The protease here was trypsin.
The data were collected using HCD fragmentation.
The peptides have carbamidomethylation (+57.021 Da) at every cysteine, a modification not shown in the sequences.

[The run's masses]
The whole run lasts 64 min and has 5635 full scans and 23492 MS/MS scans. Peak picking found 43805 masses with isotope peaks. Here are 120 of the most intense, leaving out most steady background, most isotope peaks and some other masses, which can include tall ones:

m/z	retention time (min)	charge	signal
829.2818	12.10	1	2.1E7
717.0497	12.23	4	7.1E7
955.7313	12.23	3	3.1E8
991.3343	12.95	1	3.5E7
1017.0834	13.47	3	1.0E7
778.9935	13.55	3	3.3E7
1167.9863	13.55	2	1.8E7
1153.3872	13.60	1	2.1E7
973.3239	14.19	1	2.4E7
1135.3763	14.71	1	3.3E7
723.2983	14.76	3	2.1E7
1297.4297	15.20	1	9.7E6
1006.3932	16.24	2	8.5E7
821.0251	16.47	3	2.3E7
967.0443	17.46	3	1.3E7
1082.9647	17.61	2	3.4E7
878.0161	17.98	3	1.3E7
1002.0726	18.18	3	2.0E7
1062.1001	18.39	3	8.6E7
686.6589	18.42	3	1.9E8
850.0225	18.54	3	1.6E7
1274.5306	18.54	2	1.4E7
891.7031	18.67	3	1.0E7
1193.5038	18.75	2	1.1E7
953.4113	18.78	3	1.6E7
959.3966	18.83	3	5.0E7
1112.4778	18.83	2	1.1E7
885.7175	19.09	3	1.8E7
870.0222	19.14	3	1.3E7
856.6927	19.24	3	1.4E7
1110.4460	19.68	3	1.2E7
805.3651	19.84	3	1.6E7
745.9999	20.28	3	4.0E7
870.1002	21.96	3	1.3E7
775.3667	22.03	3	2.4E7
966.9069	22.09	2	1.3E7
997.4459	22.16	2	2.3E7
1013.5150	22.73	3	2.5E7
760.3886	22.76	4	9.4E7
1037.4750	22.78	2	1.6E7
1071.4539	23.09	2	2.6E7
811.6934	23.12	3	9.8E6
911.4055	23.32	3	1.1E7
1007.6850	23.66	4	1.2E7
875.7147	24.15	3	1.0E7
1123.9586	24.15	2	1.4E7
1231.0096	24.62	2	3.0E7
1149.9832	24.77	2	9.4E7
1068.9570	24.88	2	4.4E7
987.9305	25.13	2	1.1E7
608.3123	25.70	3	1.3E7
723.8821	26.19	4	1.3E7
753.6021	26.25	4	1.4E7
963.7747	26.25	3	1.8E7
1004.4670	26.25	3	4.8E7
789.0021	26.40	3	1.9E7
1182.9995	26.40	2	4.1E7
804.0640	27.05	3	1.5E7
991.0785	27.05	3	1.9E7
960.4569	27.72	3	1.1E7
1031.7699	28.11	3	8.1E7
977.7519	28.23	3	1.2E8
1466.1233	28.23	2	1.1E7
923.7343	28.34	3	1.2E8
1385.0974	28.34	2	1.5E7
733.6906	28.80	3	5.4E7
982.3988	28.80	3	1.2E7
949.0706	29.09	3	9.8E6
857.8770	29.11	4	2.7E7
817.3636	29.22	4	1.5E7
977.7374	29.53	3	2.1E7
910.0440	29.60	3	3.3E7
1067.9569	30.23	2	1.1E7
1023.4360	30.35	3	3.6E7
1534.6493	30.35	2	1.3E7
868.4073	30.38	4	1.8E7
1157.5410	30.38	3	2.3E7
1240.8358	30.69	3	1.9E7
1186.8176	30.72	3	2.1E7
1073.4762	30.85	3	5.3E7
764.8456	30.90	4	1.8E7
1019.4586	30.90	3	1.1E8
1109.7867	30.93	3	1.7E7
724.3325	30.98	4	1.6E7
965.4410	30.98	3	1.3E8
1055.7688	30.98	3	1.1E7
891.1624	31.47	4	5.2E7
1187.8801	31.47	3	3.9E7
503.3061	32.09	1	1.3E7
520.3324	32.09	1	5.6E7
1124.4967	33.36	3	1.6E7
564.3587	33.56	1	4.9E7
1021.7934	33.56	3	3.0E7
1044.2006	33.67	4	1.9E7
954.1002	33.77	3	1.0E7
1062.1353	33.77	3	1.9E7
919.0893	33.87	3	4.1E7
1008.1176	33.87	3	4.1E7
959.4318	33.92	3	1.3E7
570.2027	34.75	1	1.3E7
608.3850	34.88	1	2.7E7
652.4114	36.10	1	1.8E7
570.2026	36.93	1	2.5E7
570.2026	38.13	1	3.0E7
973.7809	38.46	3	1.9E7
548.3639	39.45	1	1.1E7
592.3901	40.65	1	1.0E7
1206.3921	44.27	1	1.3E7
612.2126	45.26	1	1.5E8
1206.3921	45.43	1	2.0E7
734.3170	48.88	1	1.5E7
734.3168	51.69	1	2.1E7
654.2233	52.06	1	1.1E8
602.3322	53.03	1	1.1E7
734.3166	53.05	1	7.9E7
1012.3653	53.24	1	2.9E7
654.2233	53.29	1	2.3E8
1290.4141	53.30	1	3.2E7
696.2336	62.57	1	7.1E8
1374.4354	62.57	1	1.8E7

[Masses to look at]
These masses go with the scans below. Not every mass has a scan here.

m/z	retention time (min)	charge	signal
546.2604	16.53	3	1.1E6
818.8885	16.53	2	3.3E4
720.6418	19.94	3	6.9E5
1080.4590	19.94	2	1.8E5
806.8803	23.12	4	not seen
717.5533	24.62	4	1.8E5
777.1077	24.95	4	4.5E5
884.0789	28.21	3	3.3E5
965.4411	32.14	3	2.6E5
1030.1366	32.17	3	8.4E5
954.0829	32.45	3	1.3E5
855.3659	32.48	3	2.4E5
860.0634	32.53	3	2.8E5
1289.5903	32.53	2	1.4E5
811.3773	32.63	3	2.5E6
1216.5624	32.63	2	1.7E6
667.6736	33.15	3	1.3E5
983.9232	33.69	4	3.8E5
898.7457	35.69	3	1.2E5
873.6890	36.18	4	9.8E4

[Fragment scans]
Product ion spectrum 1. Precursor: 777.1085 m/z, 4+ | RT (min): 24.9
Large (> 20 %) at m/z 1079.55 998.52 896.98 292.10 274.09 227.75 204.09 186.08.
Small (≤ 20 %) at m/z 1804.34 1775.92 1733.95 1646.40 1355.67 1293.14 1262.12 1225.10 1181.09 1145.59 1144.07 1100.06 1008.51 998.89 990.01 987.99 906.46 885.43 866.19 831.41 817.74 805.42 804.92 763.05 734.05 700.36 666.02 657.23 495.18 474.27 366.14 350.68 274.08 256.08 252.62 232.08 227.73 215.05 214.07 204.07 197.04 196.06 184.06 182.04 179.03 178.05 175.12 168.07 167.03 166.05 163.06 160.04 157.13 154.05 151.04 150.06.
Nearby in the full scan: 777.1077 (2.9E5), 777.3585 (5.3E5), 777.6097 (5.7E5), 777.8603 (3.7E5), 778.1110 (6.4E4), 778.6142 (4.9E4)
Proposed peptide: no confident match

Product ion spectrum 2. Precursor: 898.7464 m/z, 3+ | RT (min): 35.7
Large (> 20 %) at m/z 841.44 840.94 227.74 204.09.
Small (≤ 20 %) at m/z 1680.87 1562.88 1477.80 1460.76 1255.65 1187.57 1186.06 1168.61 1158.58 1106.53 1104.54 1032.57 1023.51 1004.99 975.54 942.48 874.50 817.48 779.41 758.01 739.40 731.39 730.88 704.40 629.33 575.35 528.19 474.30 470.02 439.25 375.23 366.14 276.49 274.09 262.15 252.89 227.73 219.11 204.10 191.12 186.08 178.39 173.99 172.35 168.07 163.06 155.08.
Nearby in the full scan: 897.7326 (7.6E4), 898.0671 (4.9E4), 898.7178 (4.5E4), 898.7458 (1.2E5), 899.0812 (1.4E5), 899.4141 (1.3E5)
Proposed peptide: AFIN[Glycan:HexNAc2Hex5]GTGLETVISR
How sure: 0.90
Alternatives: none found
Identified fragments: 262.15 = y2 | 375.23 = y3 | 474.30 = y4 | 575.35 = y5 | 704.40 = y6 | 817.48 = y7 | 874.50 = y8 | 975.54 = y9 | 1032.57 = y10 | 219.11 = b2 | 191.12 = a2 | 168.07 = HexNAc-2H2O oxonium | 186.08 = HexNAc-H2O oxonium | 204.09 = HexNAc oxonium | 366.14 = HexHexNAc oxonium | 528.19 = Hex2HexNAc oxonium | 739.40 = Y0++ | 840.94 = Y1++ | 942.48 = Y2++ | 1023.51 = Y3++ | 1104.54 = Y4++ | 1477.80 = Y0 | 1680.87 = Y1 | 841.44 = Y1++ isotope

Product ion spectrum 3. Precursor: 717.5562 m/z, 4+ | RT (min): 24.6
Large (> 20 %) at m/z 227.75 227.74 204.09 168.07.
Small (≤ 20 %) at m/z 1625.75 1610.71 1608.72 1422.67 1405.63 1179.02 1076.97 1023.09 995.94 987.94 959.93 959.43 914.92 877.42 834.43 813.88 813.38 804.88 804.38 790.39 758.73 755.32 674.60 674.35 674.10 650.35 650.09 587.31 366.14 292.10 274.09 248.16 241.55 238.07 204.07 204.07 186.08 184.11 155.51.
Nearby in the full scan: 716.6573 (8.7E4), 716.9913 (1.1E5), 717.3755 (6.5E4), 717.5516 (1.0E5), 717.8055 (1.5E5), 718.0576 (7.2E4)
Proposed peptide: QMVENFSPNQTK with an N-glycan of about 1445 Da, composition not settled
How sure: 0.90
Alternatives: none found
Identified fragments: 248.16 = y2 | 587.31 = y5 | 674.35 = y6 | 804.38 = y7-NH3 | 168.07 = HexNAc-2H2O oxonium | 186.08 = HexNAc-H2O oxonium | 204.09 = HexNAc oxonium | 366.14 = HexHexNAc oxonium | 813.38 = Y1++ | 914.92 = Y2++ | 987.94 = Y2+Fuc++ | 995.94 = Y3++ | 1076.97 = Y4++ | 1422.67 = Y0 | 1625.75 = Y1 | 813.88 = Y1++ isotope

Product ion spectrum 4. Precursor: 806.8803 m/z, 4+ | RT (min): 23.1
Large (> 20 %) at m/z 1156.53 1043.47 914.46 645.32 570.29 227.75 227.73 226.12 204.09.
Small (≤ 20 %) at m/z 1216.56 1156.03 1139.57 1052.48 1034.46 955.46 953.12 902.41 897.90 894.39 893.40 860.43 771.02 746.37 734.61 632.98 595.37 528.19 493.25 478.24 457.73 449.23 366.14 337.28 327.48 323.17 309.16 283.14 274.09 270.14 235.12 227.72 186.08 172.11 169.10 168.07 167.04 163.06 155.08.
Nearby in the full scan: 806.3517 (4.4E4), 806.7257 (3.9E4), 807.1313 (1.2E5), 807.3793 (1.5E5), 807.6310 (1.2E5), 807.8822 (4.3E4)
Proposed peptide: GGGGGEQQQAGSGAPHTPQTPGQPGAPATPGTAGDK
How sure: 0.60
Alternatives: something else (confidence 0.40)
Identified fragments: 645.32 = y7 | 323.17 = y7++ | 746.37 = y8 | 914.46 = y10 | 457.73 = y10++ | 493.25 = y11++ | 1139.57 = y13 | 570.29 = y13++ | 902.41 = b20++ | 1043.47 = b23++ | 1156.03 = b26++ | 893.40 = b20-H2O++ | 1034.46 = b23-H2O++ | 226.12 = int. GAP | 270.14 = int. PAT | 283.14 = int. PGQ

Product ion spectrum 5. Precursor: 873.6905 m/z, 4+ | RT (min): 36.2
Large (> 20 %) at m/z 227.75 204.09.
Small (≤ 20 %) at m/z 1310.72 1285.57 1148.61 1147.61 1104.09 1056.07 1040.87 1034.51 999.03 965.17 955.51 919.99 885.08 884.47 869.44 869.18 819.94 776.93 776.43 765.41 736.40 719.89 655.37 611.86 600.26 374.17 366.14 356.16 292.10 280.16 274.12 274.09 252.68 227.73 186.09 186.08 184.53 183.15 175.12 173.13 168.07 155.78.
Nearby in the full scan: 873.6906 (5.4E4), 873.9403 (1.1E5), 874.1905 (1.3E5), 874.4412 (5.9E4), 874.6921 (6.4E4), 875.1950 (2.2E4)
Proposed peptide: ANSTPEPSQQSASPLSAAESLESPGSNRPVVAGLR
How sure: 0.90
Alternatives: none found
Identified fragments: 175.12 = y1 | 611.86 = y12++ | 655.37 = y13++ | 719.89 = y14++ | 776.43 = y15++ | 819.94 = y16++ | 884.47 = y17++ | 919.99 = y18++ | 955.51 = y19++ | 999.03 = y20++ | 1104.09 = y22++ | 736.40 = y22+++ | 1147.61 = y23++ | 765.41 = y23+++ | 186.09 = b2 | 374.17 = b4 | 600.26 = b6 | 1285.57 = b13 | 356.16 = b4-H2O | 869.18 = precursor-H2O++++ | 869.44 = precursor-NH3++++ | 776.93 = y15++ isotope

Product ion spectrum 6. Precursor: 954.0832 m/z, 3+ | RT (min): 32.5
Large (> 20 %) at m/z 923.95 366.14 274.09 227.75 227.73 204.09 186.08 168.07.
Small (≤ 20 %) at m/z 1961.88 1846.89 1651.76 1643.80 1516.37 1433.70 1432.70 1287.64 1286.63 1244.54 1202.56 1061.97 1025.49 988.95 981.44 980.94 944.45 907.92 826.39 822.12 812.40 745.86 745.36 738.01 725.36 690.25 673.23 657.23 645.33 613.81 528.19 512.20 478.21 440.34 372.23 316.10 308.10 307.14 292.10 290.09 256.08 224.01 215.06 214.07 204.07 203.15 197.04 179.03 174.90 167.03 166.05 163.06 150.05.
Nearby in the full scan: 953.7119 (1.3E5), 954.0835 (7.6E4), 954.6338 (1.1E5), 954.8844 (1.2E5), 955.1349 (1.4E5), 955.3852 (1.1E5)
Proposed peptide: LTNISTAMSGVYVCK plus an N-glycan near 1216 Da; its composition is open
How sure: 0.90
Alternatives: none found
Identified fragments: 307.14 = y2 | 725.36 = y6 | 812.40 = y7 | 1202.56 = y11 | 168.07 = HexNAc-2H2O oxonium | 186.08 = HexNAc-H2O oxonium | 204.09 = HexNAc oxonium | 366.14 = HexHexNAc oxonium | 528.19 = Hex2HexNAc oxonium | 738.01 = Y3+++ | 923.95 = Y1++ | 1025.49 = Y2++ | 1643.80 = Y0 | 1846.89 = Y1

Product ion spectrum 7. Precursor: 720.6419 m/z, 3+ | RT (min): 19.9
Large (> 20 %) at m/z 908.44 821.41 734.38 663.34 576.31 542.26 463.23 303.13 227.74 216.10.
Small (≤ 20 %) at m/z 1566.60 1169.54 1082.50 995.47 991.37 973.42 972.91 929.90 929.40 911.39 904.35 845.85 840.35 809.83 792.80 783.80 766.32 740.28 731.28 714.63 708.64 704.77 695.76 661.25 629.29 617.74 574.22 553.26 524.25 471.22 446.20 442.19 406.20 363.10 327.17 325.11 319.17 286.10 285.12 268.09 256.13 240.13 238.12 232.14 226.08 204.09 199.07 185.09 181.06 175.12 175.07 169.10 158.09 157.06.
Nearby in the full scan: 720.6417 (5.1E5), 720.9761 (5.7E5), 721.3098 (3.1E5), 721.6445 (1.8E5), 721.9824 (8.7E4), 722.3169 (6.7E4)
Proposed peptide: SQSPAASDCSSSSSSASLGSSGR
How sure: 0.99
Alternatives: none found
Identified fragments: 175.12 = y1 | 232.14 = y2 | 319.17 = y3 | 406.20 = y4 | 463.23 = y5 | 576.31 = y6 | 663.34 = y7 | 734.38 = y8 | 821.41 = y9 | 908.44 = y10 | 995.47 = y11 | 1082.50 = y12 | 1169.54 = y13 | 766.32 = y16++ | 809.83 = y17++ | 929.40 = y20++ | 972.91 = y21++ | 216.10 = b2 | 303.13 = b3 | 471.22 = b5 | 542.26 = b6 | 629.29 = b7 | 904.35 = b9 | 991.37 = b10 | 158.09 = y1-NH3 | 446.20 = y5-NH3 | 199.07 = b2-NH3 | 285.12 = b3-H2O | 286.10 = b3-NH3 | 524.25 = b6-H2O | 1566.60 = b17-H2O | 714.63 = precursor-H2O+++ | 157.06 = int. SS-H2O | 169.10 = int. PA | 175.07 = int. SS | 185.09 = int. SP | 238.12 = int. SPA-H2O | 240.13 = int. PAA | 256.13 = int. SPA | 327.17 = int. SPAA | 363.10 = int. SDC | 442.19 = int. PAASD | 929.90 = y20++ isotope | 973.42 = y21++ isotope

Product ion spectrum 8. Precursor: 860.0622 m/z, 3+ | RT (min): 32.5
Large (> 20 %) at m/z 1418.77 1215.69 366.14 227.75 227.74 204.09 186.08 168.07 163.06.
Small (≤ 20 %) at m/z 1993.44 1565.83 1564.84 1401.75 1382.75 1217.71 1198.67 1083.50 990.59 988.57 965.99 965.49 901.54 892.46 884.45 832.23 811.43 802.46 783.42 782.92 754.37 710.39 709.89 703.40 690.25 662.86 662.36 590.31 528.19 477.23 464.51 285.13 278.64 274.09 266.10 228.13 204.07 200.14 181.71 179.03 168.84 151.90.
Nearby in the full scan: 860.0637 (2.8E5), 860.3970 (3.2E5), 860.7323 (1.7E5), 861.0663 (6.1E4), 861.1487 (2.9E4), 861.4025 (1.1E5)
Proposed peptide: N[Glycan:HexNAc2Hex5Fuc1]LSVVILGASDK
How sure: 0.90
Alternatives: none found
Identified fragments: 477.23 = y5 | 590.31 = y6 | 703.40 = y7 | 802.46 = y8 | 901.54 = y9 | 988.57 = y10 | 228.13 = b2 | 200.14 = a2 | 168.07 = HexNAc-2H2O oxonium | 186.08 = HexNAc-H2O oxonium | 204.09 = HexNAc oxonium | 366.14 = HexHexNAc oxonium | 528.19 = Hex2HexNAc oxonium | 709.89 = Y1++ | 782.92 = Y1+Fuc++ | 811.43 = Y2++ | 884.45 = Y2+Fuc++ | 892.46 = Y3++ | 1215.69 = Y0 | 1418.77 = Y1 | 1564.84 = Y1+Fuc | 710.39 = Y1++ isotope | 783.42 = Y1+Fuc++ isotope | 1565.83 = Y1+Fuc isotope

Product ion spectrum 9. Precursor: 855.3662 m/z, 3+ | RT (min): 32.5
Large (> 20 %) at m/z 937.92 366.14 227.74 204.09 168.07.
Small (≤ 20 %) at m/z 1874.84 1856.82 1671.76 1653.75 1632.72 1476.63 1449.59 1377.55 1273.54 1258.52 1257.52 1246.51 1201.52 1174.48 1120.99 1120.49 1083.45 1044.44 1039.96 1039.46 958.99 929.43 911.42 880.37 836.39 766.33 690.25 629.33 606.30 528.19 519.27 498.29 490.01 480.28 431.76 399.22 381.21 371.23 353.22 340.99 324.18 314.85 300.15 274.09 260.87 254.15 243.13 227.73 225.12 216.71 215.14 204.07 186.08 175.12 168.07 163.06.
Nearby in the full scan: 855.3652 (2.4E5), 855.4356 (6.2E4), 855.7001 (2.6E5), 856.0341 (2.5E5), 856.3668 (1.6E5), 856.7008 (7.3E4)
Proposed peptide: ELGVVMYN[Glycan:HexNAc2Hex3]CSCLAR
How sure: 0.90
Alternatives: none found
Identified fragments: 175.12 = y1 | 519.27 = y4 | 606.30 = y5 | 766.33 = y6 | 880.37 = y7 | 1174.48 = y9 | 1273.54 = y10 | 243.13 = b2 | 300.15 = b3 | 399.22 = b4 | 498.29 = b5 | 629.33 = b6 | 225.12 = b2-H2O | 381.21 = b4-H2O | 480.28 = b5-H2O | 215.14 = a2 | 371.23 = a4 | 168.07 = HexNAc-2H2O oxonium | 186.08 = HexNAc-H2O oxonium | 204.09 = HexNAc oxonium | 366.14 = HexHexNAc oxonium | 528.19 = Hex2HexNAc oxonium | 836.39 = Y0++ | 937.92 = Y1++ | 1039.46 = Y2++ | 1120.49 = Y3++ | 1201.52 = Y4++ | 1671.76 = Y0 | 1874.84 = Y1 | 1039.96 = Y2++ isotope | 1120.99 = Y3++ isotope

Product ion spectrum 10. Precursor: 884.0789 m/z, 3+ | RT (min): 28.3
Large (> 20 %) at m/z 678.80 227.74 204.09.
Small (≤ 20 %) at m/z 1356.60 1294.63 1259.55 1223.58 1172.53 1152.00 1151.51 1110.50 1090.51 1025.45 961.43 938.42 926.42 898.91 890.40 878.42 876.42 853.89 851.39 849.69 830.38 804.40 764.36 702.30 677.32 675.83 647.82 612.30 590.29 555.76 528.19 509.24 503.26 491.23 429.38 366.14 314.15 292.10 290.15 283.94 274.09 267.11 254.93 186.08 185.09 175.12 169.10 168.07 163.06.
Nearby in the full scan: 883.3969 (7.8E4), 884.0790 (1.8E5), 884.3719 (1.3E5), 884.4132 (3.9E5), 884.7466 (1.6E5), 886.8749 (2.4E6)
Proposed peptide: EELHPTTSSQLAPSFSSSSSSSSGPR
How sure: 0.99
Alternatives: none found
Identified fragments: 175.12 = y1 | 503.26 = y5 | 590.29 = y6 | 677.32 = y7 | 764.36 = y8 | 851.39 = y9 | 938.42 = y10 | 1025.45 = y11 | 1172.53 = y12 | 1259.55 = y13 | 1356.60 = y14 | 678.80 = y14++ | 878.42 = y18++ | 509.24 = b4 | 1110.50 = b10 | 555.76 = b10++ | 1223.58 = b11 | 612.30 = b11++ | 1294.63 = b12 | 647.82 = b12++ | 491.23 = b4-H2O | 804.40 = b15-H2O++

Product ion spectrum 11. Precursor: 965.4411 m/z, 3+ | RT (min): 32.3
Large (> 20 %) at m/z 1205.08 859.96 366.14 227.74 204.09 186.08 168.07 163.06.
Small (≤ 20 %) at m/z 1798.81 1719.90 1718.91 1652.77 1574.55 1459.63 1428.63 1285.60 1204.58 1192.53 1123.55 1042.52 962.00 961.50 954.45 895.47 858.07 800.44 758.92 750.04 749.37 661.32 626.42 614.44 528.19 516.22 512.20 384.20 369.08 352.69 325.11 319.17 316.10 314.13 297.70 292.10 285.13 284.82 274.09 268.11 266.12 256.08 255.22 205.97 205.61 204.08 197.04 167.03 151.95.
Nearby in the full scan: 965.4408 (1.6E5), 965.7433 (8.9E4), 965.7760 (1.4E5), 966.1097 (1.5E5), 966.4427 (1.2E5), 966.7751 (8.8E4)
Proposed peptide: FHVNYTQPLVAVK with an N-glycan of about 1378 Da, composition not settled
How sure: 0.90
Alternatives: none found
Identified fragments: 626.42 = y6 | 285.13 = b2 | 384.20 = b3 | 661.32 = b5 | 168.07 = HexNAc-2H2O oxonium | 186.08 = HexNAc-H2O oxonium | 204.09 = HexNAc oxonium | 366.14 = HexHexNAc oxonium | 528.19 = Hex2HexNAc oxonium | 749.37 = Y4+++ | 859.96 = Y1++ | 961.50 = Y2++ | 1042.52 = Y3++ | 1123.55 = Y4++ | 1204.58 = Y5++ | 1718.91 = Y1 | 962.00 = Y2++ isotope | 1205.08 = Y5++ isotope

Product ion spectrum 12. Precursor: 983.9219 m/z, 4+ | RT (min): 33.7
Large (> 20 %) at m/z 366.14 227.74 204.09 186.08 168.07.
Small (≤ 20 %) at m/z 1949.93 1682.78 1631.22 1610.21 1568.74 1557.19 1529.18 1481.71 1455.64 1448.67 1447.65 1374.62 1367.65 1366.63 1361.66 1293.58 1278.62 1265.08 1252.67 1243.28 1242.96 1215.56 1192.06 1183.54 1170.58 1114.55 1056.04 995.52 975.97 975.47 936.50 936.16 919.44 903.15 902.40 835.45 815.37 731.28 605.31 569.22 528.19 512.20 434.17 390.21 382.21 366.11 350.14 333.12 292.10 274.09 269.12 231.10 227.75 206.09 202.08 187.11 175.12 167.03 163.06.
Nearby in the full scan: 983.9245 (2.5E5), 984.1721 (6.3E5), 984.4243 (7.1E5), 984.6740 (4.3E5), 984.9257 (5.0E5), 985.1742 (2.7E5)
Proposed peptide: NSMTPGNLSPGIYLCNATNR, glycosylated (about 1753 Da of glycan, composition uncertain)
How sure: 0.90
Alternatives: none found
Identified fragments: 175.12 = y1 | 390.21 = y3 | 1278.62 = y11 | 202.08 = b2 | 333.12 = b3 | 434.17 = b4 | 815.37 = b8 | 902.40 = b9 | 168.07 = HexNAc-2H2O oxonium | 186.08 = HexNAc-H2O oxonium | 204.09 = HexNAc oxonium | 366.14 = HexHexNAc oxonium | 512.20 = HexHexNAcFuc oxonium | 528.19 = Hex2HexNAc oxonium | 1192.06 = Y1++ | 1265.08 = Y1+Fuc++ | 1293.58 = Y2++ | 1366.63 = Y2+Fuc++ | 1374.62 = Y3++ | 1455.64 = Y4++ | 269.12 = int. PGN | 382.21 = int. PGNL

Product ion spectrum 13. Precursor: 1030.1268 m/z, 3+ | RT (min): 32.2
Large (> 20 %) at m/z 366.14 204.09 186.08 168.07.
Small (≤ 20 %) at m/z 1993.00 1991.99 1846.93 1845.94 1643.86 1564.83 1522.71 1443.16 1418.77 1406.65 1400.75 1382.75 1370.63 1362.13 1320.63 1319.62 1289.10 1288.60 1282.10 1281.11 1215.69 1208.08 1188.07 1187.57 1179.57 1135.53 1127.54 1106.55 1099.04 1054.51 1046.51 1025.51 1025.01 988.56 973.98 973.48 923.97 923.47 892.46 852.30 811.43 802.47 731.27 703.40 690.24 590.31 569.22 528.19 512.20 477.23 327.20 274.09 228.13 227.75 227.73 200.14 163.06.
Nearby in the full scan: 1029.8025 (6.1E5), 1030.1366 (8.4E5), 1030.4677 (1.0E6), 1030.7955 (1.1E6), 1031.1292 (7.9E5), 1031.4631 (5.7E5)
Proposed peptide: NLSVVILGASDK carrying about 1873 Da of N-glycan of unsettled composition
How sure: 0.90
Alternatives: none found
Identified fragments: 477.23 = y5 | 590.31 = y6 | 703.40 = y7 | 802.47 = y8 | 988.56 = y10 | 228.13 = b2 | 200.14 = a2 | 168.07 = HexNAc-2H2O oxonium | 186.08 = HexNAc-H2O oxonium | 204.09 = HexNAc oxonium | 274.09 = NeuAc-H2O oxonium | 366.14 = HexHexNAc oxonium | 528.19 = Hex2HexNAc oxonium | 811.43 = Y2++ | 892.46 = Y3++ | 973.48 = Y4++ | 1054.51 = Y5++ | 1215.69 = Y0 | 1418.77 = Y1 | 973.98 = Y4++ isotope

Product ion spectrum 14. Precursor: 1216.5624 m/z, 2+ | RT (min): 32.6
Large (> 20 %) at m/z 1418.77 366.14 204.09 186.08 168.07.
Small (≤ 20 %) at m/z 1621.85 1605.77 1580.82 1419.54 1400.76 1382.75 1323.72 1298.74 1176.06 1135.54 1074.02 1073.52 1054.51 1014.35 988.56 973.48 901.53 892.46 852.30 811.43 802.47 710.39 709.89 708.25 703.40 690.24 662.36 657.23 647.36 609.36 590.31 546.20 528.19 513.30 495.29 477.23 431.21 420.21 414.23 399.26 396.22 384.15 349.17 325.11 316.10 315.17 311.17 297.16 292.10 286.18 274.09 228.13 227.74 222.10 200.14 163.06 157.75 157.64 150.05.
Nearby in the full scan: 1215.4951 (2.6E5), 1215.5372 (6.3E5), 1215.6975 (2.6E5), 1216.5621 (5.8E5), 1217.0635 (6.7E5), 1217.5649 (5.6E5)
Proposed peptide: NLSVVILGASDK, glycosylated (about 1216 Da of glycan, composition uncertain)
How sure: 0.90
Alternatives: none found
Identified fragments: 349.17 = y3 | 420.21 = y4 | 477.23 = y5 | 590.31 = y6 | 703.40 = y7 | 802.47 = y8 | 901.53 = y9 | 988.56 = y10 | 228.13 = b2 | 315.17 = b3 | 414.23 = b4 | 513.30 = b5 | 297.16 = b3-H2O | 396.22 = b4-H2O | 495.29 = b5-H2O | 609.36 = b6-NH3 | 200.14 = a2 | 168.07 = HexNAc-2H2O oxonium | 186.08 = HexNAc-H2O oxonium | 204.09 = HexNAc oxonium | 366.14 = HexHexNAc oxonium | 528.19 = Hex2HexNAc oxonium | 709.89 = Y1++ | 811.43 = Y2++ | 892.46 = Y3++ | 973.48 = Y4++ | 1054.51 = Y5++ | 1418.77 = Y1 | 1621.85 = Y2 | 286.18 = int. SVV | 399.26 = int. LSVV

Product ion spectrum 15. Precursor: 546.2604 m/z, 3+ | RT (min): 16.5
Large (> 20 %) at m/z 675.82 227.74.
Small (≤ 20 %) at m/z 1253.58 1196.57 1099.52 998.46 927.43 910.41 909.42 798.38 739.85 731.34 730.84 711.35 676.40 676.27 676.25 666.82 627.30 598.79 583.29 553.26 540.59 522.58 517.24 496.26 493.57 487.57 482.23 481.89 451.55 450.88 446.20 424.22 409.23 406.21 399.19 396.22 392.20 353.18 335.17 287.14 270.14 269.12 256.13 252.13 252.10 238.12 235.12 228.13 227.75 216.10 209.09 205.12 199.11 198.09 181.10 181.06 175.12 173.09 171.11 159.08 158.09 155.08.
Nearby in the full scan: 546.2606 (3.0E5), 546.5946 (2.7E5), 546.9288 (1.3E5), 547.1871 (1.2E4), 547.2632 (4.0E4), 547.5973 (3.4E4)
Proposed peptide: ASQPGPTAESQSSPHR
How sure: 0.99
Alternatives: none found
Identified fragments: 175.12 = y1 | 409.23 = y3 | 205.12 = y3++ | 496.26 = y4 | 583.29 = y5 | 711.35 = y6 | 798.38 = y7 | 927.43 = y8 | 998.46 = y9 | 1099.52 = y10 | 1196.57 = y11 | 598.79 = y11++ | 1253.58 = y12 | 627.30 = y12++ | 675.82 = y13++ | 450.88 = y13+++ | 739.85 = y14++ | 493.57 = y14+++ | 522.58 = y15+++ | 159.08 = b2 | 287.14 = b3 | 158.09 = y1-NH3 | 392.20 = y3-NH3 | 909.42 = y8-H2O | 910.41 = y8-NH3 | 666.82 = y13-H2O++ | 730.84 = y14-H2O++ | 731.34 = y14-NH3++ | 269.12 = b3-H2O | 540.59 = precursor-NH3+++ | 155.08 = int. PG | 171.11 = int. PT-CO | 173.09 = int. TA | 181.10 = int. PT-H2O | 198.09 = int. SQ-H2O | 199.11 = int. PT | 216.10 = int. SQ | 235.12 = int. PH | 238.12 = int. GPT-H2O | 252.13 = int. PGP | 256.13 = int. GPT | 270.14 = int. PTA | 353.18 = int. PGPT | 399.19 = int. PTAE | 424.22 = int. PGPTA | 553.26 = int. PGPTAE

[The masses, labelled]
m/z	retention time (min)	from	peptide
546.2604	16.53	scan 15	ASQPGPTAESQSSPHR
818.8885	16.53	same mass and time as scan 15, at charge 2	ASQPGPTAESQSSPHR
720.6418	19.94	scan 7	SQSPAASDCSSSSSSASLGSSGR
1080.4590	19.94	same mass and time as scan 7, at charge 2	SQSPAASDCSSSSSSASLGSSGR
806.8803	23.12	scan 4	GGGGGEQQQAGSGAPHTPQTPGQPGAPATPGTAGDK (uncertain)
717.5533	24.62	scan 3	QMVENFSPNQTK, glycosylated (about 1445 Da of glycan, composition uncertain)
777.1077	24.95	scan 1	no label
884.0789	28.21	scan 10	EELHPTTSSQLAPSFSSSSSSSSGPR
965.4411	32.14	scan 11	FHVNYTQPLVAVK, glycosylated (about 1378 Da of glycan, composition uncertain)
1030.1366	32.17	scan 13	NLSVVILGASDK, glycosylated (about 1873 Da of glycan, composition uncertain)
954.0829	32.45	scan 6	LTNISTAMSGVYVCK carrying about 1216 Da of N-glycan of unsettled composition
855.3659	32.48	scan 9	ELGVVMYN[Glycan:HexNAc2Hex3]CSCLAR
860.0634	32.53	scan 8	N[Glycan:HexNAc2Hex5Fuc1]LSVVILGASDK
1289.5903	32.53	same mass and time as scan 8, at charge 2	N[Glycan:HexNAc2Hex5Fuc1]LSVVILGASDK
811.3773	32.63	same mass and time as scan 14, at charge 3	NLSVVILGASDK with an N-glycan of about 1216 Da, composition not settled
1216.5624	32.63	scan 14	NLSVVILGASDK, glycosylated (about 1216 Da of glycan, composition uncertain)
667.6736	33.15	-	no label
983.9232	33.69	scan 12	NSMTPGNLSPGIYLCNATNR plus an N-glycan near 1753 Da; its composition is open
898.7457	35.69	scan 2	AFIN[Glycan:HexNAc2Hex5]GTGLETVISR
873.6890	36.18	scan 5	ANSTPEPSQQSASPLSAAESLESPGSNRPVVAGLR